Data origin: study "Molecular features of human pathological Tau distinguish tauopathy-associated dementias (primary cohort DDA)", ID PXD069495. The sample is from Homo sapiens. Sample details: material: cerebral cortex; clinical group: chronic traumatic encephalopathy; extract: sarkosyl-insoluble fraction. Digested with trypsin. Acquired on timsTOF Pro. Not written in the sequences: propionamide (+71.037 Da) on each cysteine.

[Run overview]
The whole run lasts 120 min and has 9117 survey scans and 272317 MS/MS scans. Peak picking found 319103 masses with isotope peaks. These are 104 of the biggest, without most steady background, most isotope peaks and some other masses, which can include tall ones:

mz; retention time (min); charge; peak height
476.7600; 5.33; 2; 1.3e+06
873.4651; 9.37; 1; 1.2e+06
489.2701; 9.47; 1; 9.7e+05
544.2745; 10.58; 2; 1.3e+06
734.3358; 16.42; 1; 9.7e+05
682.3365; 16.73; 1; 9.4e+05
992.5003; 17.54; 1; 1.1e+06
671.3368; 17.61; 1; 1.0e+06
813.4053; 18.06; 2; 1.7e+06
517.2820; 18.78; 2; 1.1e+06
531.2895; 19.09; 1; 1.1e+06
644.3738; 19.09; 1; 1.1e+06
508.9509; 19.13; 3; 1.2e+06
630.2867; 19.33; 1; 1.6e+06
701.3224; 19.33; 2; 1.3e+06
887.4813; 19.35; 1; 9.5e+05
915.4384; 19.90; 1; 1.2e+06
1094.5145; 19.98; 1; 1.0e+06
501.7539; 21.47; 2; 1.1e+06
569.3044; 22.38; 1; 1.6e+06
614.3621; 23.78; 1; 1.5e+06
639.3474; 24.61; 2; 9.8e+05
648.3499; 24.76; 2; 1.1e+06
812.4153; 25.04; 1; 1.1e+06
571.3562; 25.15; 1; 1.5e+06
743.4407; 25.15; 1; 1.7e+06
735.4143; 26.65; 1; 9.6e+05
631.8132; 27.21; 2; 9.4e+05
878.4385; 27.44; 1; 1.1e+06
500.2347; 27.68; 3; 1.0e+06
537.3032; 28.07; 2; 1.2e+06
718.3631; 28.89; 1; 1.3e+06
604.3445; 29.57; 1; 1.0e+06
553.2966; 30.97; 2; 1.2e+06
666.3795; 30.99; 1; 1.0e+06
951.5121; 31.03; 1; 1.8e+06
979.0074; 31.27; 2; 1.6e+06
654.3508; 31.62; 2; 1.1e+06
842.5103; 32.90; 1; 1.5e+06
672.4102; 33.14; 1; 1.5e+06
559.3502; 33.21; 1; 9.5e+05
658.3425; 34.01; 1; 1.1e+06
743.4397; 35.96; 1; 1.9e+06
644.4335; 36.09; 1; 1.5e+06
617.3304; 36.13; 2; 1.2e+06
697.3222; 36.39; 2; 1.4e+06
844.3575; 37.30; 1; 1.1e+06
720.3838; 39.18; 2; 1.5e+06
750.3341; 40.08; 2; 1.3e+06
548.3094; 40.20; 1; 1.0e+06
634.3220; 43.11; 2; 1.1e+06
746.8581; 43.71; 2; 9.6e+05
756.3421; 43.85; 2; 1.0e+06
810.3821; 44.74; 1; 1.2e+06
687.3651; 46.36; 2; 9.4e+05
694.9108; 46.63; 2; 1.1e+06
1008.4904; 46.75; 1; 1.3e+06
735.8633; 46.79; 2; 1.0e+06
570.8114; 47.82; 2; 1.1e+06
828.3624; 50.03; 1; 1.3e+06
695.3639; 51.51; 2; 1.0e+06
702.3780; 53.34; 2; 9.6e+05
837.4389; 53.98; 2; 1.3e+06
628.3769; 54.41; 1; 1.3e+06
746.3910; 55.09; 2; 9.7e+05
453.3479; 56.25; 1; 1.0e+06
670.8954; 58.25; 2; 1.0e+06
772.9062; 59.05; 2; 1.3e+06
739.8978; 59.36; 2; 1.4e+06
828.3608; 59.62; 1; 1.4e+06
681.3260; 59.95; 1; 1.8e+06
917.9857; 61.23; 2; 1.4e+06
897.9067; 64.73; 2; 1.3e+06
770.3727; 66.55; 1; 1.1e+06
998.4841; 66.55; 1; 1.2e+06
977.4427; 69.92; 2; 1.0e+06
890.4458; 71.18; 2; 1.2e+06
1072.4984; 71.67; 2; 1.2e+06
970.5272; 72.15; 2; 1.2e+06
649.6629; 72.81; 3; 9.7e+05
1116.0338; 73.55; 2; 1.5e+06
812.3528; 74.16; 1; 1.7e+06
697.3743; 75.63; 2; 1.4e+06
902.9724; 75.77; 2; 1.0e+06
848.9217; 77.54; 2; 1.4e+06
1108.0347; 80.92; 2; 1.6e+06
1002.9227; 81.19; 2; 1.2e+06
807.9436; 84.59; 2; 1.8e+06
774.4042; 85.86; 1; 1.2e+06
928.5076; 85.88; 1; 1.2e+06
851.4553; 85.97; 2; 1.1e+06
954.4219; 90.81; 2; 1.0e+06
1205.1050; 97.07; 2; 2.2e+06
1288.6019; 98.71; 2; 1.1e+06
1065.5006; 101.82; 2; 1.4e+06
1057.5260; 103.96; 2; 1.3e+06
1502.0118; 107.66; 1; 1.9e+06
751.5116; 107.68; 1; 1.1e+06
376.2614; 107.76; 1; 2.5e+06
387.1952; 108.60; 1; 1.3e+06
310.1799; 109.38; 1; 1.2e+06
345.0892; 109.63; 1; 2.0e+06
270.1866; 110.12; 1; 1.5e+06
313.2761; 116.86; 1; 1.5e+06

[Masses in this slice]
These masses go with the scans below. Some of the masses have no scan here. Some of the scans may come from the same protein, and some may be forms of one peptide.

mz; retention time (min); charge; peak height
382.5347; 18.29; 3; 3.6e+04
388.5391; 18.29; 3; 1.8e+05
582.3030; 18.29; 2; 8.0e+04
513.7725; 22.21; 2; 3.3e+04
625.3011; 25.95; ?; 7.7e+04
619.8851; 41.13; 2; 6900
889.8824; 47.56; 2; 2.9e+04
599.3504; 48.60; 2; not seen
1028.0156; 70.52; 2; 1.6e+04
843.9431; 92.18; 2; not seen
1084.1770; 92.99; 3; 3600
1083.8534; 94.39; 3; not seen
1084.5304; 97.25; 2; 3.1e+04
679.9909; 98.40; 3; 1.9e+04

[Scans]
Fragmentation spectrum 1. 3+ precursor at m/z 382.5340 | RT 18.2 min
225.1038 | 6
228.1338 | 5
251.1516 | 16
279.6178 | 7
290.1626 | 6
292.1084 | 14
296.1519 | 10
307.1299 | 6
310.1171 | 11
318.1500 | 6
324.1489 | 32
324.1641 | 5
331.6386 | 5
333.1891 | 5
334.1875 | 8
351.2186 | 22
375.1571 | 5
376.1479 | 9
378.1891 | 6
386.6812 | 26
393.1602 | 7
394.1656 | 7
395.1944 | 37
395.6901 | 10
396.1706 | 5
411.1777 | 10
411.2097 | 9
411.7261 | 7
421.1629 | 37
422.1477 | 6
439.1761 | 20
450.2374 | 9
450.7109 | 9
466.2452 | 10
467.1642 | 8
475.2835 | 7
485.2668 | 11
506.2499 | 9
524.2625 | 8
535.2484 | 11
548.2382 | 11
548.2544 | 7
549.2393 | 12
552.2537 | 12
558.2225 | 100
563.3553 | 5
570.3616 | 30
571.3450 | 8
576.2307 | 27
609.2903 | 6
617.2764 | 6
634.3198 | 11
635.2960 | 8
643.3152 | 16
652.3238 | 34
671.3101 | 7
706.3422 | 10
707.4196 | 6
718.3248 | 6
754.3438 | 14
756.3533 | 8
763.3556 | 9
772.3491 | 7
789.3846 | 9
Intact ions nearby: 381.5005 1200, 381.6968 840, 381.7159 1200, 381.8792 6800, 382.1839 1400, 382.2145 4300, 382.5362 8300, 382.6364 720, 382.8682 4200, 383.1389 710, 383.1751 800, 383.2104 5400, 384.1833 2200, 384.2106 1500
Sequences that fit: unidentified

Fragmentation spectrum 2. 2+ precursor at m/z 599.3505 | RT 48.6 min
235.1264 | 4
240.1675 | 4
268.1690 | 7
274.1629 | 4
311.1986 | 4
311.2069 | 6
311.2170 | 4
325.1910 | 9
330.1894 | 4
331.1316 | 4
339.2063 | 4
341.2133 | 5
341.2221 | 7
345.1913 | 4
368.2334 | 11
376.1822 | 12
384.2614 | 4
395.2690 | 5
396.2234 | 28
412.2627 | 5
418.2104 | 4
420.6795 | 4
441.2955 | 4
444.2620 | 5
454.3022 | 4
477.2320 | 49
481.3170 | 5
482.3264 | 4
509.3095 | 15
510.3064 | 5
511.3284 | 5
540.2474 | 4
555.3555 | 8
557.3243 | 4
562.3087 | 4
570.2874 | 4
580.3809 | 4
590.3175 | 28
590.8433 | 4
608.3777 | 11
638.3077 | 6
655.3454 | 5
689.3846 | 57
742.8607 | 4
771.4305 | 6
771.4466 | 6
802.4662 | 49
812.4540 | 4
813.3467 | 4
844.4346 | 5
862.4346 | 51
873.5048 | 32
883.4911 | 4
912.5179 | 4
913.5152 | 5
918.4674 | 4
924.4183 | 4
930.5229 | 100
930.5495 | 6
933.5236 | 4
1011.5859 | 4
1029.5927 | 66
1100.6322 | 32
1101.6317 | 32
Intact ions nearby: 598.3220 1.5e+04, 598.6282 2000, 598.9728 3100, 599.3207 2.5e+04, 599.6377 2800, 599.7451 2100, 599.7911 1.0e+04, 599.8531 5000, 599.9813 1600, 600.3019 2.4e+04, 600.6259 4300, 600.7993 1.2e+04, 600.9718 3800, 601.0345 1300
Sequences that fit:
* PAVGAIVLTGGDK (0.99)
Source protein: Enoyl-CoA hydratase, mitochondrial (ECHS1, P30084)
Ion assignments: 240.1675: a3; 268.1690: b3; 325.1910: b4; 345.1913: y7²⁺; 376.1822: y4; 396.2234: b5; 477.2320: y5; 481.3170: a6; 509.3095: b6; 580.3809: a7; 590.3175: y6; 608.3777: b7; 689.3846: y7; 802.4662: y8; 873.5048: y9; 912.5179: y10-H2O; 930.5229: y10; 1011.5859: y11-H2O; 1029.5927: y11; 1100.6322: y12; 1101.6317: y12+i

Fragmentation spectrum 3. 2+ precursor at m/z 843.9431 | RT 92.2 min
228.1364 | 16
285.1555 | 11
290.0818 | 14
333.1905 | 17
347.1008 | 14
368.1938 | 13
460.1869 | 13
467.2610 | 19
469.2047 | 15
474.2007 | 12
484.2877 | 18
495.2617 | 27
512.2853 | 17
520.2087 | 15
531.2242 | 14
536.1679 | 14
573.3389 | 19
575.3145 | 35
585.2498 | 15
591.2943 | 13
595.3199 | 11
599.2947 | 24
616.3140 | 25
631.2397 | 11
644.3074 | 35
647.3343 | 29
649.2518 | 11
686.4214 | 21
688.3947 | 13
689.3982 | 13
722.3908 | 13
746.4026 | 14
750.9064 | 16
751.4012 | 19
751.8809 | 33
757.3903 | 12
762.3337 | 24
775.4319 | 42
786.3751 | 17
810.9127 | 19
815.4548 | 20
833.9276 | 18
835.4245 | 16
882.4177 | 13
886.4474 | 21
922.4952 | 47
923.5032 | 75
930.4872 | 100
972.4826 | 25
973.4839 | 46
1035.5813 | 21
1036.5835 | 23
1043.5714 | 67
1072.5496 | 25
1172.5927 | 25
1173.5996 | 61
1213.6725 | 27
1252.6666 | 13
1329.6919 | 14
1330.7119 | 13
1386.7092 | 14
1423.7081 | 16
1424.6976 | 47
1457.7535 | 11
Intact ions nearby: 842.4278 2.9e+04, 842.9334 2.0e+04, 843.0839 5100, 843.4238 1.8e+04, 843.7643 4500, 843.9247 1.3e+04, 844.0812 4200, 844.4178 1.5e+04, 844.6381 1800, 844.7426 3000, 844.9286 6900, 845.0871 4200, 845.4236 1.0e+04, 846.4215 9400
Sequences that fit:
* ALCDGLIDELNQALK (0.99)
Source protein: Enoyl-CoA hydratase, mitochondrial (ECHS1, P30084)
Ion assignments: 347.1008: internal CDG; 460.1869: internal LCDG; 474.2007: b4; 531.2242: b5; 573.3389: y5; 616.3140: a6; 644.3074: b6; 686.4214: y6; 751.8809: y13²⁺; 757.3903: b7; 815.4548: y7; 835.4245: p-NH3²⁺; 930.4872: y8; 1043.5714: y9; 1213.6725: y11

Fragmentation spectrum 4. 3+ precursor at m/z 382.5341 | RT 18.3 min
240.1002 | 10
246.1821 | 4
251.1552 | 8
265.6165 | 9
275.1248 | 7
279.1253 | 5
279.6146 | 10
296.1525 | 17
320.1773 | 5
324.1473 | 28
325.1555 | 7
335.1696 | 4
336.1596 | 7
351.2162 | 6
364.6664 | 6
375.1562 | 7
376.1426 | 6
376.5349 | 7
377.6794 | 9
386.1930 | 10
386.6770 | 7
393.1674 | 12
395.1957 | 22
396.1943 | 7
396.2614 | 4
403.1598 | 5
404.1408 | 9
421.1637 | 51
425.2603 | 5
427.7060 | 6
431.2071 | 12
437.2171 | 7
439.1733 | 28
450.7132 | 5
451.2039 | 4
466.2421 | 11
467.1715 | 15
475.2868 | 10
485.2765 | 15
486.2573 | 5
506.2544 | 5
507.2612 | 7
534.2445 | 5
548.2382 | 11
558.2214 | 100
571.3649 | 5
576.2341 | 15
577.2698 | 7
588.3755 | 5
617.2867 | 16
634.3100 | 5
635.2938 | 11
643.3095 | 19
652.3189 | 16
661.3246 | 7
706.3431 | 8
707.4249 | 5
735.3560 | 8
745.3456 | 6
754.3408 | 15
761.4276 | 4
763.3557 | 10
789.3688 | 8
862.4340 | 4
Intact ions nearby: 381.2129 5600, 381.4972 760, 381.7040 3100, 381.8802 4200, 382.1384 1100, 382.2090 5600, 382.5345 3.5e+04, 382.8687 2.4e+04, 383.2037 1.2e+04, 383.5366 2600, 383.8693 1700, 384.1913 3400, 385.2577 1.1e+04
Sequences that fit:
* HWD(-18.01)HLTQVK (0.65)
* HWDHLT(-18.01)QVK (0.05)
Source protein: Enoyl-CoA hydratase, mitochondrial (ECHS1, P30084), if the peptide is right
Ion assignments for the leading candidate: 246.1821: y2; 279.6146: b4²⁺; 296.1525: a2; 324.1473: b2; 336.1596: b5²⁺; 376.5349: p-H2O³⁺; 377.6794: b6-H2O²⁺; 386.6770: b6²⁺; 393.1674: a3; 421.1637: b3; 450.7132: b7²⁺; 475.2868: y4; 534.2445: internal WD(-18.01)HL; 558.2214: b4; 588.3755: y5; 707.4249: y6-H2O; 754.3408: b6-H2O

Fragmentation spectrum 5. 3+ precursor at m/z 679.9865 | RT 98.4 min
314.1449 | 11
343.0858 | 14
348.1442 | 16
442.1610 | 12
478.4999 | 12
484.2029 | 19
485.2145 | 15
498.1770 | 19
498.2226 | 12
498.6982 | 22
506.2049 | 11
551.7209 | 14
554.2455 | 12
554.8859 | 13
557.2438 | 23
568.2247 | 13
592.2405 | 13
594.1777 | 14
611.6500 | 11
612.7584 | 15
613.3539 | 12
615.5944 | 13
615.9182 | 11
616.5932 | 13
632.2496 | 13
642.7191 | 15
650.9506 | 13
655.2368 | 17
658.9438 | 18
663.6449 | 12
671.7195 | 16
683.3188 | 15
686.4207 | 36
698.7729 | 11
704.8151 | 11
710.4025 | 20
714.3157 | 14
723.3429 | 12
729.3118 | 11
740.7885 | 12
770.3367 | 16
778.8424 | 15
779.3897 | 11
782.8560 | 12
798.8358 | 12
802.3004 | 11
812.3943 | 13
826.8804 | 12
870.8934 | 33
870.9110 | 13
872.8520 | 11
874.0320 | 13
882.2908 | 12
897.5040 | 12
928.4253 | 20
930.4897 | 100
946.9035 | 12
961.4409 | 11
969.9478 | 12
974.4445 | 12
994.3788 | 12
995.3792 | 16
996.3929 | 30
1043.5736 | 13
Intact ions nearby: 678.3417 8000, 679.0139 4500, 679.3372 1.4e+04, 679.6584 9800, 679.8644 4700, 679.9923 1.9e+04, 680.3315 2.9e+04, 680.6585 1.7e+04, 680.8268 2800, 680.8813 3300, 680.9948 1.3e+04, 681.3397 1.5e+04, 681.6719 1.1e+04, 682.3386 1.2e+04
Sequences that fit:
* ALNALCDGLIDELNQALK + an iron(III) ion in place of three protons (+52.911 Da) (site open) (0.40)
Source protein: Enoyl-CoA hydratase, mitochondrial (ECHS1, P30084), if the peptide is right
Ion assignments: 686.4207: y6; 882.2908: b8; 930.4897: y8; 995.3792: b9; 1043.5736: y9

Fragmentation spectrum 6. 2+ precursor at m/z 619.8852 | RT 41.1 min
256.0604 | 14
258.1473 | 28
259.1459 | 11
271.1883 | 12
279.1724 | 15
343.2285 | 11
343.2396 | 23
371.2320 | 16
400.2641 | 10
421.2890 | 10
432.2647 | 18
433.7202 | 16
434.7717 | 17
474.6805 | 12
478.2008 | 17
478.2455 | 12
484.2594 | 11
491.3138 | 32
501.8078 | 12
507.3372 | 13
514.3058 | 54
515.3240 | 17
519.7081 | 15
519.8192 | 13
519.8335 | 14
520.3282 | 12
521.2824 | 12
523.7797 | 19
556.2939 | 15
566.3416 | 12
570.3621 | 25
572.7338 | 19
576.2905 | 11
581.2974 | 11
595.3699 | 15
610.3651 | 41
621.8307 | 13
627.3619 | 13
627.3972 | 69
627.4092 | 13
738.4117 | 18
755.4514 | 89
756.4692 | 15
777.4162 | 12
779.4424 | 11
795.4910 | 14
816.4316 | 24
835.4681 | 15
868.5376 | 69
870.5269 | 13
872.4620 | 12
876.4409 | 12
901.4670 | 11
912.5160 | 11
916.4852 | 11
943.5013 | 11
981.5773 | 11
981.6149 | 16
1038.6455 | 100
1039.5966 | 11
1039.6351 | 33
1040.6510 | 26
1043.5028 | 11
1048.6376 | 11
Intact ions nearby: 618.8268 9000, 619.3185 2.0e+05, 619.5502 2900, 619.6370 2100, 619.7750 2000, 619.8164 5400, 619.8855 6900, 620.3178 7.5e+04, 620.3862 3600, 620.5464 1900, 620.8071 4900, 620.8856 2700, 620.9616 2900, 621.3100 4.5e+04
Sequences that fit:
* TVGLIQLNRPK (0.99)
Source protein: Enoyl-CoA hydratase, mitochondrial (ECHS1, P30084)
Ion assignments: 258.1473: b3; 371.2320: b4; 400.2641: y3; 434.7717: y7²⁺; 491.3138: y8²⁺; 514.3058: y4; 519.8192: y9²⁺; 610.3651: y5-NH3; 627.3972: y5; 738.4117: y6-NH3; 755.4514: y6; 868.5376: y7; 981.6149: y8; 1038.6455: y9

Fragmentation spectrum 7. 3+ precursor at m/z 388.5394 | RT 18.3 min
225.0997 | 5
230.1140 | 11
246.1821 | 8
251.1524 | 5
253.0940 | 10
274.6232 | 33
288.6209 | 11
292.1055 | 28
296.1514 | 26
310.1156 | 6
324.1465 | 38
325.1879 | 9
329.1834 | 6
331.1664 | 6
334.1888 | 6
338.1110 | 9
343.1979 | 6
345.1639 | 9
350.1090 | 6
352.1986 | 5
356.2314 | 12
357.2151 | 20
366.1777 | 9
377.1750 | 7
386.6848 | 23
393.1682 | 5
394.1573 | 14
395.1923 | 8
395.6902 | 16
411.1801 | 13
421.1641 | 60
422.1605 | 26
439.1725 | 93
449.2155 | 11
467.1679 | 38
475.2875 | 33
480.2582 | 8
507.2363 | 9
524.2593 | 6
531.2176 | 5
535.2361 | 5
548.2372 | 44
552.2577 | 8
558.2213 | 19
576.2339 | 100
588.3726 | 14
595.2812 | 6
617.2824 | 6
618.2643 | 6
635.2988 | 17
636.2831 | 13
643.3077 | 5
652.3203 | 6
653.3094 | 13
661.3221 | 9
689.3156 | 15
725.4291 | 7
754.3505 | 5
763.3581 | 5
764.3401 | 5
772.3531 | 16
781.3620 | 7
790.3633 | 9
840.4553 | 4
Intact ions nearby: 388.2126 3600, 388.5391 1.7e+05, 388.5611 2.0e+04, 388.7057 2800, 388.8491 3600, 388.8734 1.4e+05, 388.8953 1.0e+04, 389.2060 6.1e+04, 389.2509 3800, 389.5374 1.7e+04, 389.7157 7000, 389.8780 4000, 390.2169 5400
Sequences that fit:
* HWDHLTQVK (0.99)
Source protein: Enoyl-CoA hydratase, mitochondrial (ECHS1, P30084)
Ion assignments: 225.0997: internal DH-CO; 230.1140: internal TQ; 246.1821: y2; 251.1524: internal HL; 253.0940: internal DH; 288.6209: b4²⁺; 296.1514: a2; 324.1465: b2; 325.1879: internal LTQ-H2O; 329.1834: internal TQV; 334.1888: internal HLT-H2O; 343.1979: internal LTQ; 345.1639: b5²⁺; 352.1986: internal HLT; 356.2314: y3-H2O; 357.2151: y3-NH3; 366.1777: internal DHL; 386.6848: b6-H2O²⁺; 395.6902: b6²⁺; 411.1801: a3; 421.1641: b3-H2O; 439.1725: b3; 475.2875: y4; 480.2582: internal HLTQ; 548.2372: a4; 552.2577: internal WDHL; 558.2213: b4-H2O; 576.2339: b4; 588.3726: y5; 661.3221: a5; 689.3156: b5; 725.4291: y6; 772.3531: b6-H2O; 790.3633: b6; 840.4553: y7

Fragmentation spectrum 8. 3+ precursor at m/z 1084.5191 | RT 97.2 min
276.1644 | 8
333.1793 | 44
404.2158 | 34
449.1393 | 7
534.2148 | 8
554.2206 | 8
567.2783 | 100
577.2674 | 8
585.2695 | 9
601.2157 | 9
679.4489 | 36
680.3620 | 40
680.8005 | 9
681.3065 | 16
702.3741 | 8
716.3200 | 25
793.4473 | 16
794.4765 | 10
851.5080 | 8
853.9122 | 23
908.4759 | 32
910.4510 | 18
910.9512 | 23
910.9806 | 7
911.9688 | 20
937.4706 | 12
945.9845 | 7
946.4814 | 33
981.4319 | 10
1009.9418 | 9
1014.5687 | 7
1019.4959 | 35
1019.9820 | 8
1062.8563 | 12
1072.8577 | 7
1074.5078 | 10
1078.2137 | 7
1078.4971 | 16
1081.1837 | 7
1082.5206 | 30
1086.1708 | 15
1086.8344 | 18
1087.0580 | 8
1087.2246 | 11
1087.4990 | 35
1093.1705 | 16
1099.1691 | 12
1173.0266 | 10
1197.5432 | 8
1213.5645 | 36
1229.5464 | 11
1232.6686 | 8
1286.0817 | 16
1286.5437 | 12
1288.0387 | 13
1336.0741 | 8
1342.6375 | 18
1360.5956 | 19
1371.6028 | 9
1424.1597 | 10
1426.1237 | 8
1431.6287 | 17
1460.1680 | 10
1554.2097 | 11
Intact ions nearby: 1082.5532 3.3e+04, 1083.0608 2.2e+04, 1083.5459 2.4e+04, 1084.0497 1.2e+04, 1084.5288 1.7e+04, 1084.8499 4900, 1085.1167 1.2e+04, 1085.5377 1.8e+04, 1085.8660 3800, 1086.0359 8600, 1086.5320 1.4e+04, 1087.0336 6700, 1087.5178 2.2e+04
Sequences that fit:
* KPVIAAVN(+0.98)GYAFGGGCELAM(+15.99)MCDIIYAGEK selected as M+1 (0.90)
Source protein: Enoyl-CoA hydratase, mitochondrial (ECHS1, P30084)
Ion assignments: 333.1793: y3; 404.2158: y4; 567.2783: y5; 679.4489: b7; 680.3620: y6; 680.8005: y11²⁺; 681.3065: y11²⁺+i; 702.3741: b15²⁺; 716.3200: y12²⁺; 793.4473: y7; 794.4765: b8; 851.5080: b9; 853.9122: b17²⁺; 908.4759: y8; 910.4510: b18²⁺; 910.9512: b18²⁺+i; 937.4706: b19-NH3²⁺; 945.9845: b19²⁺; 946.4814: b19²⁺+i; 981.4319: y17²⁺; 1009.9418: y18²⁺; 1014.5687: b10; 1019.4959: b20²⁺; 1062.8563: p-CH4SO³⁺; 1078.4971: p-NH3³⁺; 1082.5206: y9; 1213.5645: y10; 1229.5464: b23²⁺; 1232.6686: b12; 1286.0817: b24²⁺; 1286.5437: y23²⁺; 1336.0741: y24²⁺; 1342.6375: b25²⁺; 1360.5956: y11; 1371.6028: y25²⁺; 1424.1597: b26²⁺; 1431.6287: y12

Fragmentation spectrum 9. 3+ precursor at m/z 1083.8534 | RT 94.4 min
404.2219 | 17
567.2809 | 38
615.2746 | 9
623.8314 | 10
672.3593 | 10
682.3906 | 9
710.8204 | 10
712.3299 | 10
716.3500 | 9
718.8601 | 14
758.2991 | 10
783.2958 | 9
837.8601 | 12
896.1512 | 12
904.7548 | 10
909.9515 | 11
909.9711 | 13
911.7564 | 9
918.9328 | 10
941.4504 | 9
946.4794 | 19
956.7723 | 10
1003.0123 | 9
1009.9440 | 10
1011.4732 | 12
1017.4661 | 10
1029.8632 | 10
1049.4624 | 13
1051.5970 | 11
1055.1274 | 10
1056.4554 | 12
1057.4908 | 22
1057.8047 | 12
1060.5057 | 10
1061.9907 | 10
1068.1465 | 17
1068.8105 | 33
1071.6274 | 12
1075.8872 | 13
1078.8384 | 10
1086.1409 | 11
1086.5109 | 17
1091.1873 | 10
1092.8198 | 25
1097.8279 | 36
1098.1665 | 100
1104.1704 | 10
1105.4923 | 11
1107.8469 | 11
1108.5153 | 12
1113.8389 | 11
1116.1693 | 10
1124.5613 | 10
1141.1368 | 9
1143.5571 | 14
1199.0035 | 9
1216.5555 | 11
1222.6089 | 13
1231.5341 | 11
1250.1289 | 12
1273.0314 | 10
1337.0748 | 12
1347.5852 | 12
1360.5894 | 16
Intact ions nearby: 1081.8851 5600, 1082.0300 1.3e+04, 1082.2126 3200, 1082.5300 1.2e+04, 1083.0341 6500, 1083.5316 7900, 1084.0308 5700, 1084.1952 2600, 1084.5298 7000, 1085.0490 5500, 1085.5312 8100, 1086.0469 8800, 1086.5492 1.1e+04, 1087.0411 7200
Sequences that fit:
* KPVIAAVNGYAFGGGCELAMM(+15.99)CDIIYAGEK (0.40)
* KPVIAAVNGYAFGGGCELAM(+15.99)MCDIIYAGEK (0.20)
Source protein: Enoyl-CoA hydratase, mitochondrial (ECHS1, P30084), if the peptide is right
Ion assignments for the leading candidate: 404.2219: y4; 567.2809: y5; 615.2746: y10²⁺; 909.9711: b18²⁺; 1009.9440: y18²⁺; 1360.5894: y11

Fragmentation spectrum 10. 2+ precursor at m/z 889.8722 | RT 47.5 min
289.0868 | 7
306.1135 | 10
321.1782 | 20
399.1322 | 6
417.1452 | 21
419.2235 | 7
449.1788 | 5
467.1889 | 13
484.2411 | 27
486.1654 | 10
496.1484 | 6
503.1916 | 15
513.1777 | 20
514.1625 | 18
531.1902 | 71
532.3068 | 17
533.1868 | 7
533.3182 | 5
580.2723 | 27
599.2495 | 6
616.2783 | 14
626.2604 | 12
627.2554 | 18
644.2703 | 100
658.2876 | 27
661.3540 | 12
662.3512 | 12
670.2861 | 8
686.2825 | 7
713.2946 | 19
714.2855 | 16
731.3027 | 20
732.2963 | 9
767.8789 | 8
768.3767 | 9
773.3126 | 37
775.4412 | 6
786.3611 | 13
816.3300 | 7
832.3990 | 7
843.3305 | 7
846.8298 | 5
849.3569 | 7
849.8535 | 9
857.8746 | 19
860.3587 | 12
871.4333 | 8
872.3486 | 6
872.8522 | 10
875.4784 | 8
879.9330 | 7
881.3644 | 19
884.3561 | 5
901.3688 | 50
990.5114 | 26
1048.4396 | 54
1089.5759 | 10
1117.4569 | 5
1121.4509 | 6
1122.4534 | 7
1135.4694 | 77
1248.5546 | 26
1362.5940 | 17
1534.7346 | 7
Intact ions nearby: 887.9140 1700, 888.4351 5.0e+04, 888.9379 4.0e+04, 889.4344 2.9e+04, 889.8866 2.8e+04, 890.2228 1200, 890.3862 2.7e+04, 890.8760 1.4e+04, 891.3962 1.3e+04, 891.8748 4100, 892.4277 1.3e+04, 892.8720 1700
Sequences that fit:
* (+27.99)-EMQNLSFQDCYSSK (0.85)
Source protein: Enoyl-CoA hydratase, mitochondrial (ECHS1, P30084)
Ion assignments: 289.0868: b2; 321.1782: y3; 399.1322: b3-H2O; 417.1452: b3; 484.2411: y4; 503.1916: a4; 513.1777: b4-H2O; 514.1625: b4-NH3; 531.1902: b4; 616.2783: y10-NH3²⁺; 626.2604: b5-H2O; 644.2703: b5; 658.2876: y5; 713.2946: b6-H2O; 714.2855: b6-NH3; 731.3027: b6; 773.3126: y6; 860.3587: b7-H2O; 881.3644: p-NH3²⁺; 884.3561: y7-NH3; 901.3688: y7; 1048.4396: y8; 1117.4569: y9-H2O; 1121.4509: b9; 1122.4534: b9+i; 1135.4694: y9; 1248.5546: y10; 1362.5940: y11

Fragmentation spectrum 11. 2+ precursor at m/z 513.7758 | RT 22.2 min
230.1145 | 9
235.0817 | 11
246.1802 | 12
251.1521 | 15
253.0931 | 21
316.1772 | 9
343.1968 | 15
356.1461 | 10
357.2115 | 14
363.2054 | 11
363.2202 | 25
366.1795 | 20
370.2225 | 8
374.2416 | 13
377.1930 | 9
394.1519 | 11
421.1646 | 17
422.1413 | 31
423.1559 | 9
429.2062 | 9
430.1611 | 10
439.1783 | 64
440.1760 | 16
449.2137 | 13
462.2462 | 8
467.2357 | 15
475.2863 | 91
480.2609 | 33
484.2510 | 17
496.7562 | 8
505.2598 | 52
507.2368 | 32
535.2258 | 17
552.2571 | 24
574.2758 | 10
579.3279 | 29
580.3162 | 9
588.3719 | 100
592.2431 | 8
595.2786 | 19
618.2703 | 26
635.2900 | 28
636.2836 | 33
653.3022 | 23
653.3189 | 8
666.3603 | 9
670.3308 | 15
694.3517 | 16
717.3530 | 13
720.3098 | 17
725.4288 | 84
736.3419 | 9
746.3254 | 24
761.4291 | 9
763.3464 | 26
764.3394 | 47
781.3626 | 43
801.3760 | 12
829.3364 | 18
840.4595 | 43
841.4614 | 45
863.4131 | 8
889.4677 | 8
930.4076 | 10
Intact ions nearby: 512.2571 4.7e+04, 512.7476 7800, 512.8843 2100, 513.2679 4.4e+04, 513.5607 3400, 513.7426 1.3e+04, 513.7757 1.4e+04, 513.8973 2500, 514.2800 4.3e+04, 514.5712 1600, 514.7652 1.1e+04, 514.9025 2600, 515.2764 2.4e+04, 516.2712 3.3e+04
Against scan 7, this peptide measures about 137.06 Da lighter. Recurring here: scan 7's y2, y4, y5, y6 and y7. Moved by the same mass: scan 7's b4 to 439.1783 (b3 here), b5 to 552.2571 (b4 here), b6 to 653.3022 (b5 here).
Sequences that fit:
* WDHLTQVK (0.99)
Source protein: Enoyl-CoA hydratase, mitochondrial (ECHS1, P30084)
Ion assignments: 230.1145: internal TQ; 246.1802: y2; 251.1521: internal HL; 253.0931: internal DH; 343.1968: internal LTQ; 357.2115: y3-NH3; 363.2202: y6²⁺; 366.1795: internal DHL; 374.2416: y3; 421.1646: b3-H2O; 439.1783: b3; 475.2863: y4; 505.2598: p-NH3²⁺; 552.2571: b4; 588.3719: y5; 635.2900: b5-H2O; 653.3022: b5; 725.4288: y6; 763.3464: b6-H2O; 764.3394: b6-NH3; 781.3626: b6; 840.4595: y7; 841.4614: y7+i; 863.4131: b7-NH3

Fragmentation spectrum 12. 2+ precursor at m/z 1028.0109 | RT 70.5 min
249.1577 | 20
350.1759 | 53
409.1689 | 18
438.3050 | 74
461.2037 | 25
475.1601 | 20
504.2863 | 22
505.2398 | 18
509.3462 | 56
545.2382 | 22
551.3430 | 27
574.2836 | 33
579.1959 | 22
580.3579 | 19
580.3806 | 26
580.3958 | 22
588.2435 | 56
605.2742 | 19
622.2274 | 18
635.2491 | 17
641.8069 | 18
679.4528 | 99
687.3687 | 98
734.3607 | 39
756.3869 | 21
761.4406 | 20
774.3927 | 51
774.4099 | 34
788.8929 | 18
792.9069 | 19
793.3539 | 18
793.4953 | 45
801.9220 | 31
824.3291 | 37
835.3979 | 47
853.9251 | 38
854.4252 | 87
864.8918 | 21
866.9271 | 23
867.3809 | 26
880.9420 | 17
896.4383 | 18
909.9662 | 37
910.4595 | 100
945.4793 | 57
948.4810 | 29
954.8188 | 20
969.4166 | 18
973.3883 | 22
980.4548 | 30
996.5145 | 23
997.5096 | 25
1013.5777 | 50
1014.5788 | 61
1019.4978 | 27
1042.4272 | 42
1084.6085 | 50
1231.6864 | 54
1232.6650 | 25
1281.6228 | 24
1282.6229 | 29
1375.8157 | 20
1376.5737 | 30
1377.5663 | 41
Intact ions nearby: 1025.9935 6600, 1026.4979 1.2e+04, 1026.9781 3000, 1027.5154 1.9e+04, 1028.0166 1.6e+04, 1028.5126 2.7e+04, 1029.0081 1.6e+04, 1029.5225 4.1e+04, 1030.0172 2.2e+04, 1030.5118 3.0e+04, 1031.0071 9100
Sequences that fit:
* KPVIAAVNGYAFGGGCELAM(+15.99) (0.99)
Source protein: Enoyl-CoA hydratase, mitochondrial (ECHS1, P30084)
Ion assignments: 350.1759: y3; 438.3050: b4; 461.2037: y4-H2O; 509.3462: b5; 580.3806: b6; 635.2491: y5-H2O; 679.4528: b7; 788.8929: b16²⁺; 793.4953: b8; 824.3291: y8; 909.9662: b18²⁺; 945.4793: b19²⁺; 1013.5777: b10; 1014.5788: b10+i; 1019.4978: p-NH3²⁺; 1042.4272: y10; 1084.6085: b11; 1231.6864: b12; 1376.5737: y13; 1377.5663: y13+i

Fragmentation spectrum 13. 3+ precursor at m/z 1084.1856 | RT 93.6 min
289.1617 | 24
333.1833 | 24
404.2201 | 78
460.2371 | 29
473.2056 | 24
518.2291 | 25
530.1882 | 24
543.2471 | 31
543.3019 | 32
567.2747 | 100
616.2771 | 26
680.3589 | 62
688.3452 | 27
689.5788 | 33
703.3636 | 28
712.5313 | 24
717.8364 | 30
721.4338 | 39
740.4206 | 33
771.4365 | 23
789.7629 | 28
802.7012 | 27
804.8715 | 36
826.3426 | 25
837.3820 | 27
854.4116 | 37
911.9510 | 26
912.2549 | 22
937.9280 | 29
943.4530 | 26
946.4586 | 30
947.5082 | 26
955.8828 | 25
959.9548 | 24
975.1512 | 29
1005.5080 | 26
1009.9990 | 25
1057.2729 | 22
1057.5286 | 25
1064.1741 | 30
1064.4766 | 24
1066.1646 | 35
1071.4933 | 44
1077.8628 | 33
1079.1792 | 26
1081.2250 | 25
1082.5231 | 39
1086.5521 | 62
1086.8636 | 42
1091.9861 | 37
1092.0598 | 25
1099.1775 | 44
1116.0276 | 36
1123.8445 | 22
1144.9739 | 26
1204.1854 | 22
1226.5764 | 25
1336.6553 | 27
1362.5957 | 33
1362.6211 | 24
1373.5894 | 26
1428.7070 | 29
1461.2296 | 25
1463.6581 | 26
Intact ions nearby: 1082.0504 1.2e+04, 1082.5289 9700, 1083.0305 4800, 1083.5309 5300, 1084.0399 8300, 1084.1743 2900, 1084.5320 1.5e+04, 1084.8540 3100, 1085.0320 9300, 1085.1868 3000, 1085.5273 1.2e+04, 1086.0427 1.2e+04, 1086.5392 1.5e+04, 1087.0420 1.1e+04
Sequences that fit:
* KPVIAAVN(+0.98)GYAFGGGCELAM(+15.99)MCDIIYAGEK (0.50)
* KPVIAAVN(+0.98)GYAFGGGCELAMM(+15.99)CDIIYAGEK (0.30)
Source protein: Enoyl-CoA hydratase, mitochondrial (ECHS1, P30084), if the peptide is right
Ion assignments for the leading candidate: 333.1833: y3; 404.2201: y4; 543.3019: b11²⁺; 567.2747: y5; 680.3589: y6; 837.3820: y14²⁺; 1082.5231: y9; 1362.5957: y25-H2O²⁺; 1463.6581: y27²⁺

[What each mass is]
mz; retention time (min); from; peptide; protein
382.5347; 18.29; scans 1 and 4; HWD(-18.01)HLTQVK (uncertain); ECHS1, if the peptide is right
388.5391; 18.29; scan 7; HWDHLTQVK; ECHS1
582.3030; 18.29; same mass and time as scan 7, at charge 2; HWDHLTQVK; ECHS1
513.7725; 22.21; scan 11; WDHLTQVK; ECHS1
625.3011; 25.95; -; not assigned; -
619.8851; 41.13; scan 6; TVGLIQLNRPK; ECHS1
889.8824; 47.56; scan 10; (+27.99)-EMQNLSFQDCYSSK; ECHS1
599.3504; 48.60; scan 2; PAVGAIVLTGGDK; ECHS1
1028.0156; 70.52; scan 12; KPVIAAVNGYAFGGGCELAM(+15.99); ECHS1
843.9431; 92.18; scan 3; ALCDGLIDELNQALK; ECHS1
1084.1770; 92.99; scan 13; KPVIAAVN(+0.98)GYAFGGGCELAM(+15.99)MCDIIYAGEK (only a guess); ECHS1, if the peptide is right
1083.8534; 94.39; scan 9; KPVIAAVNGYAFGGGCELAMM(+15.99)CDIIYAGEK (only a guess); ECHS1, if the peptide is right
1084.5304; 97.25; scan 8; KPVIAAVN(+0.98)GYAFGGGCELAM(+15.99)MCDIIYAGEK selected as M+1; ECHS1
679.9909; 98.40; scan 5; ALNALCDGLIDELNQALK, carrying an iron(III) ion in place of three protons (+52.911 Da) at an undetermined site (only a guess); ECHS1, if the peptide is right

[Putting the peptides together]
- Scans 2, 3, 6, 7, 8, 10, 11 and 12: 8 peptides of Enoyl-CoA hydratase, mitochondrial (ECHS1, P30084). These scans cover residues 46-56, 60-74, 80-92, 102-115 and 119-157 of its 290 residues. Scans 4, 5, 9 and 13 may belong here too.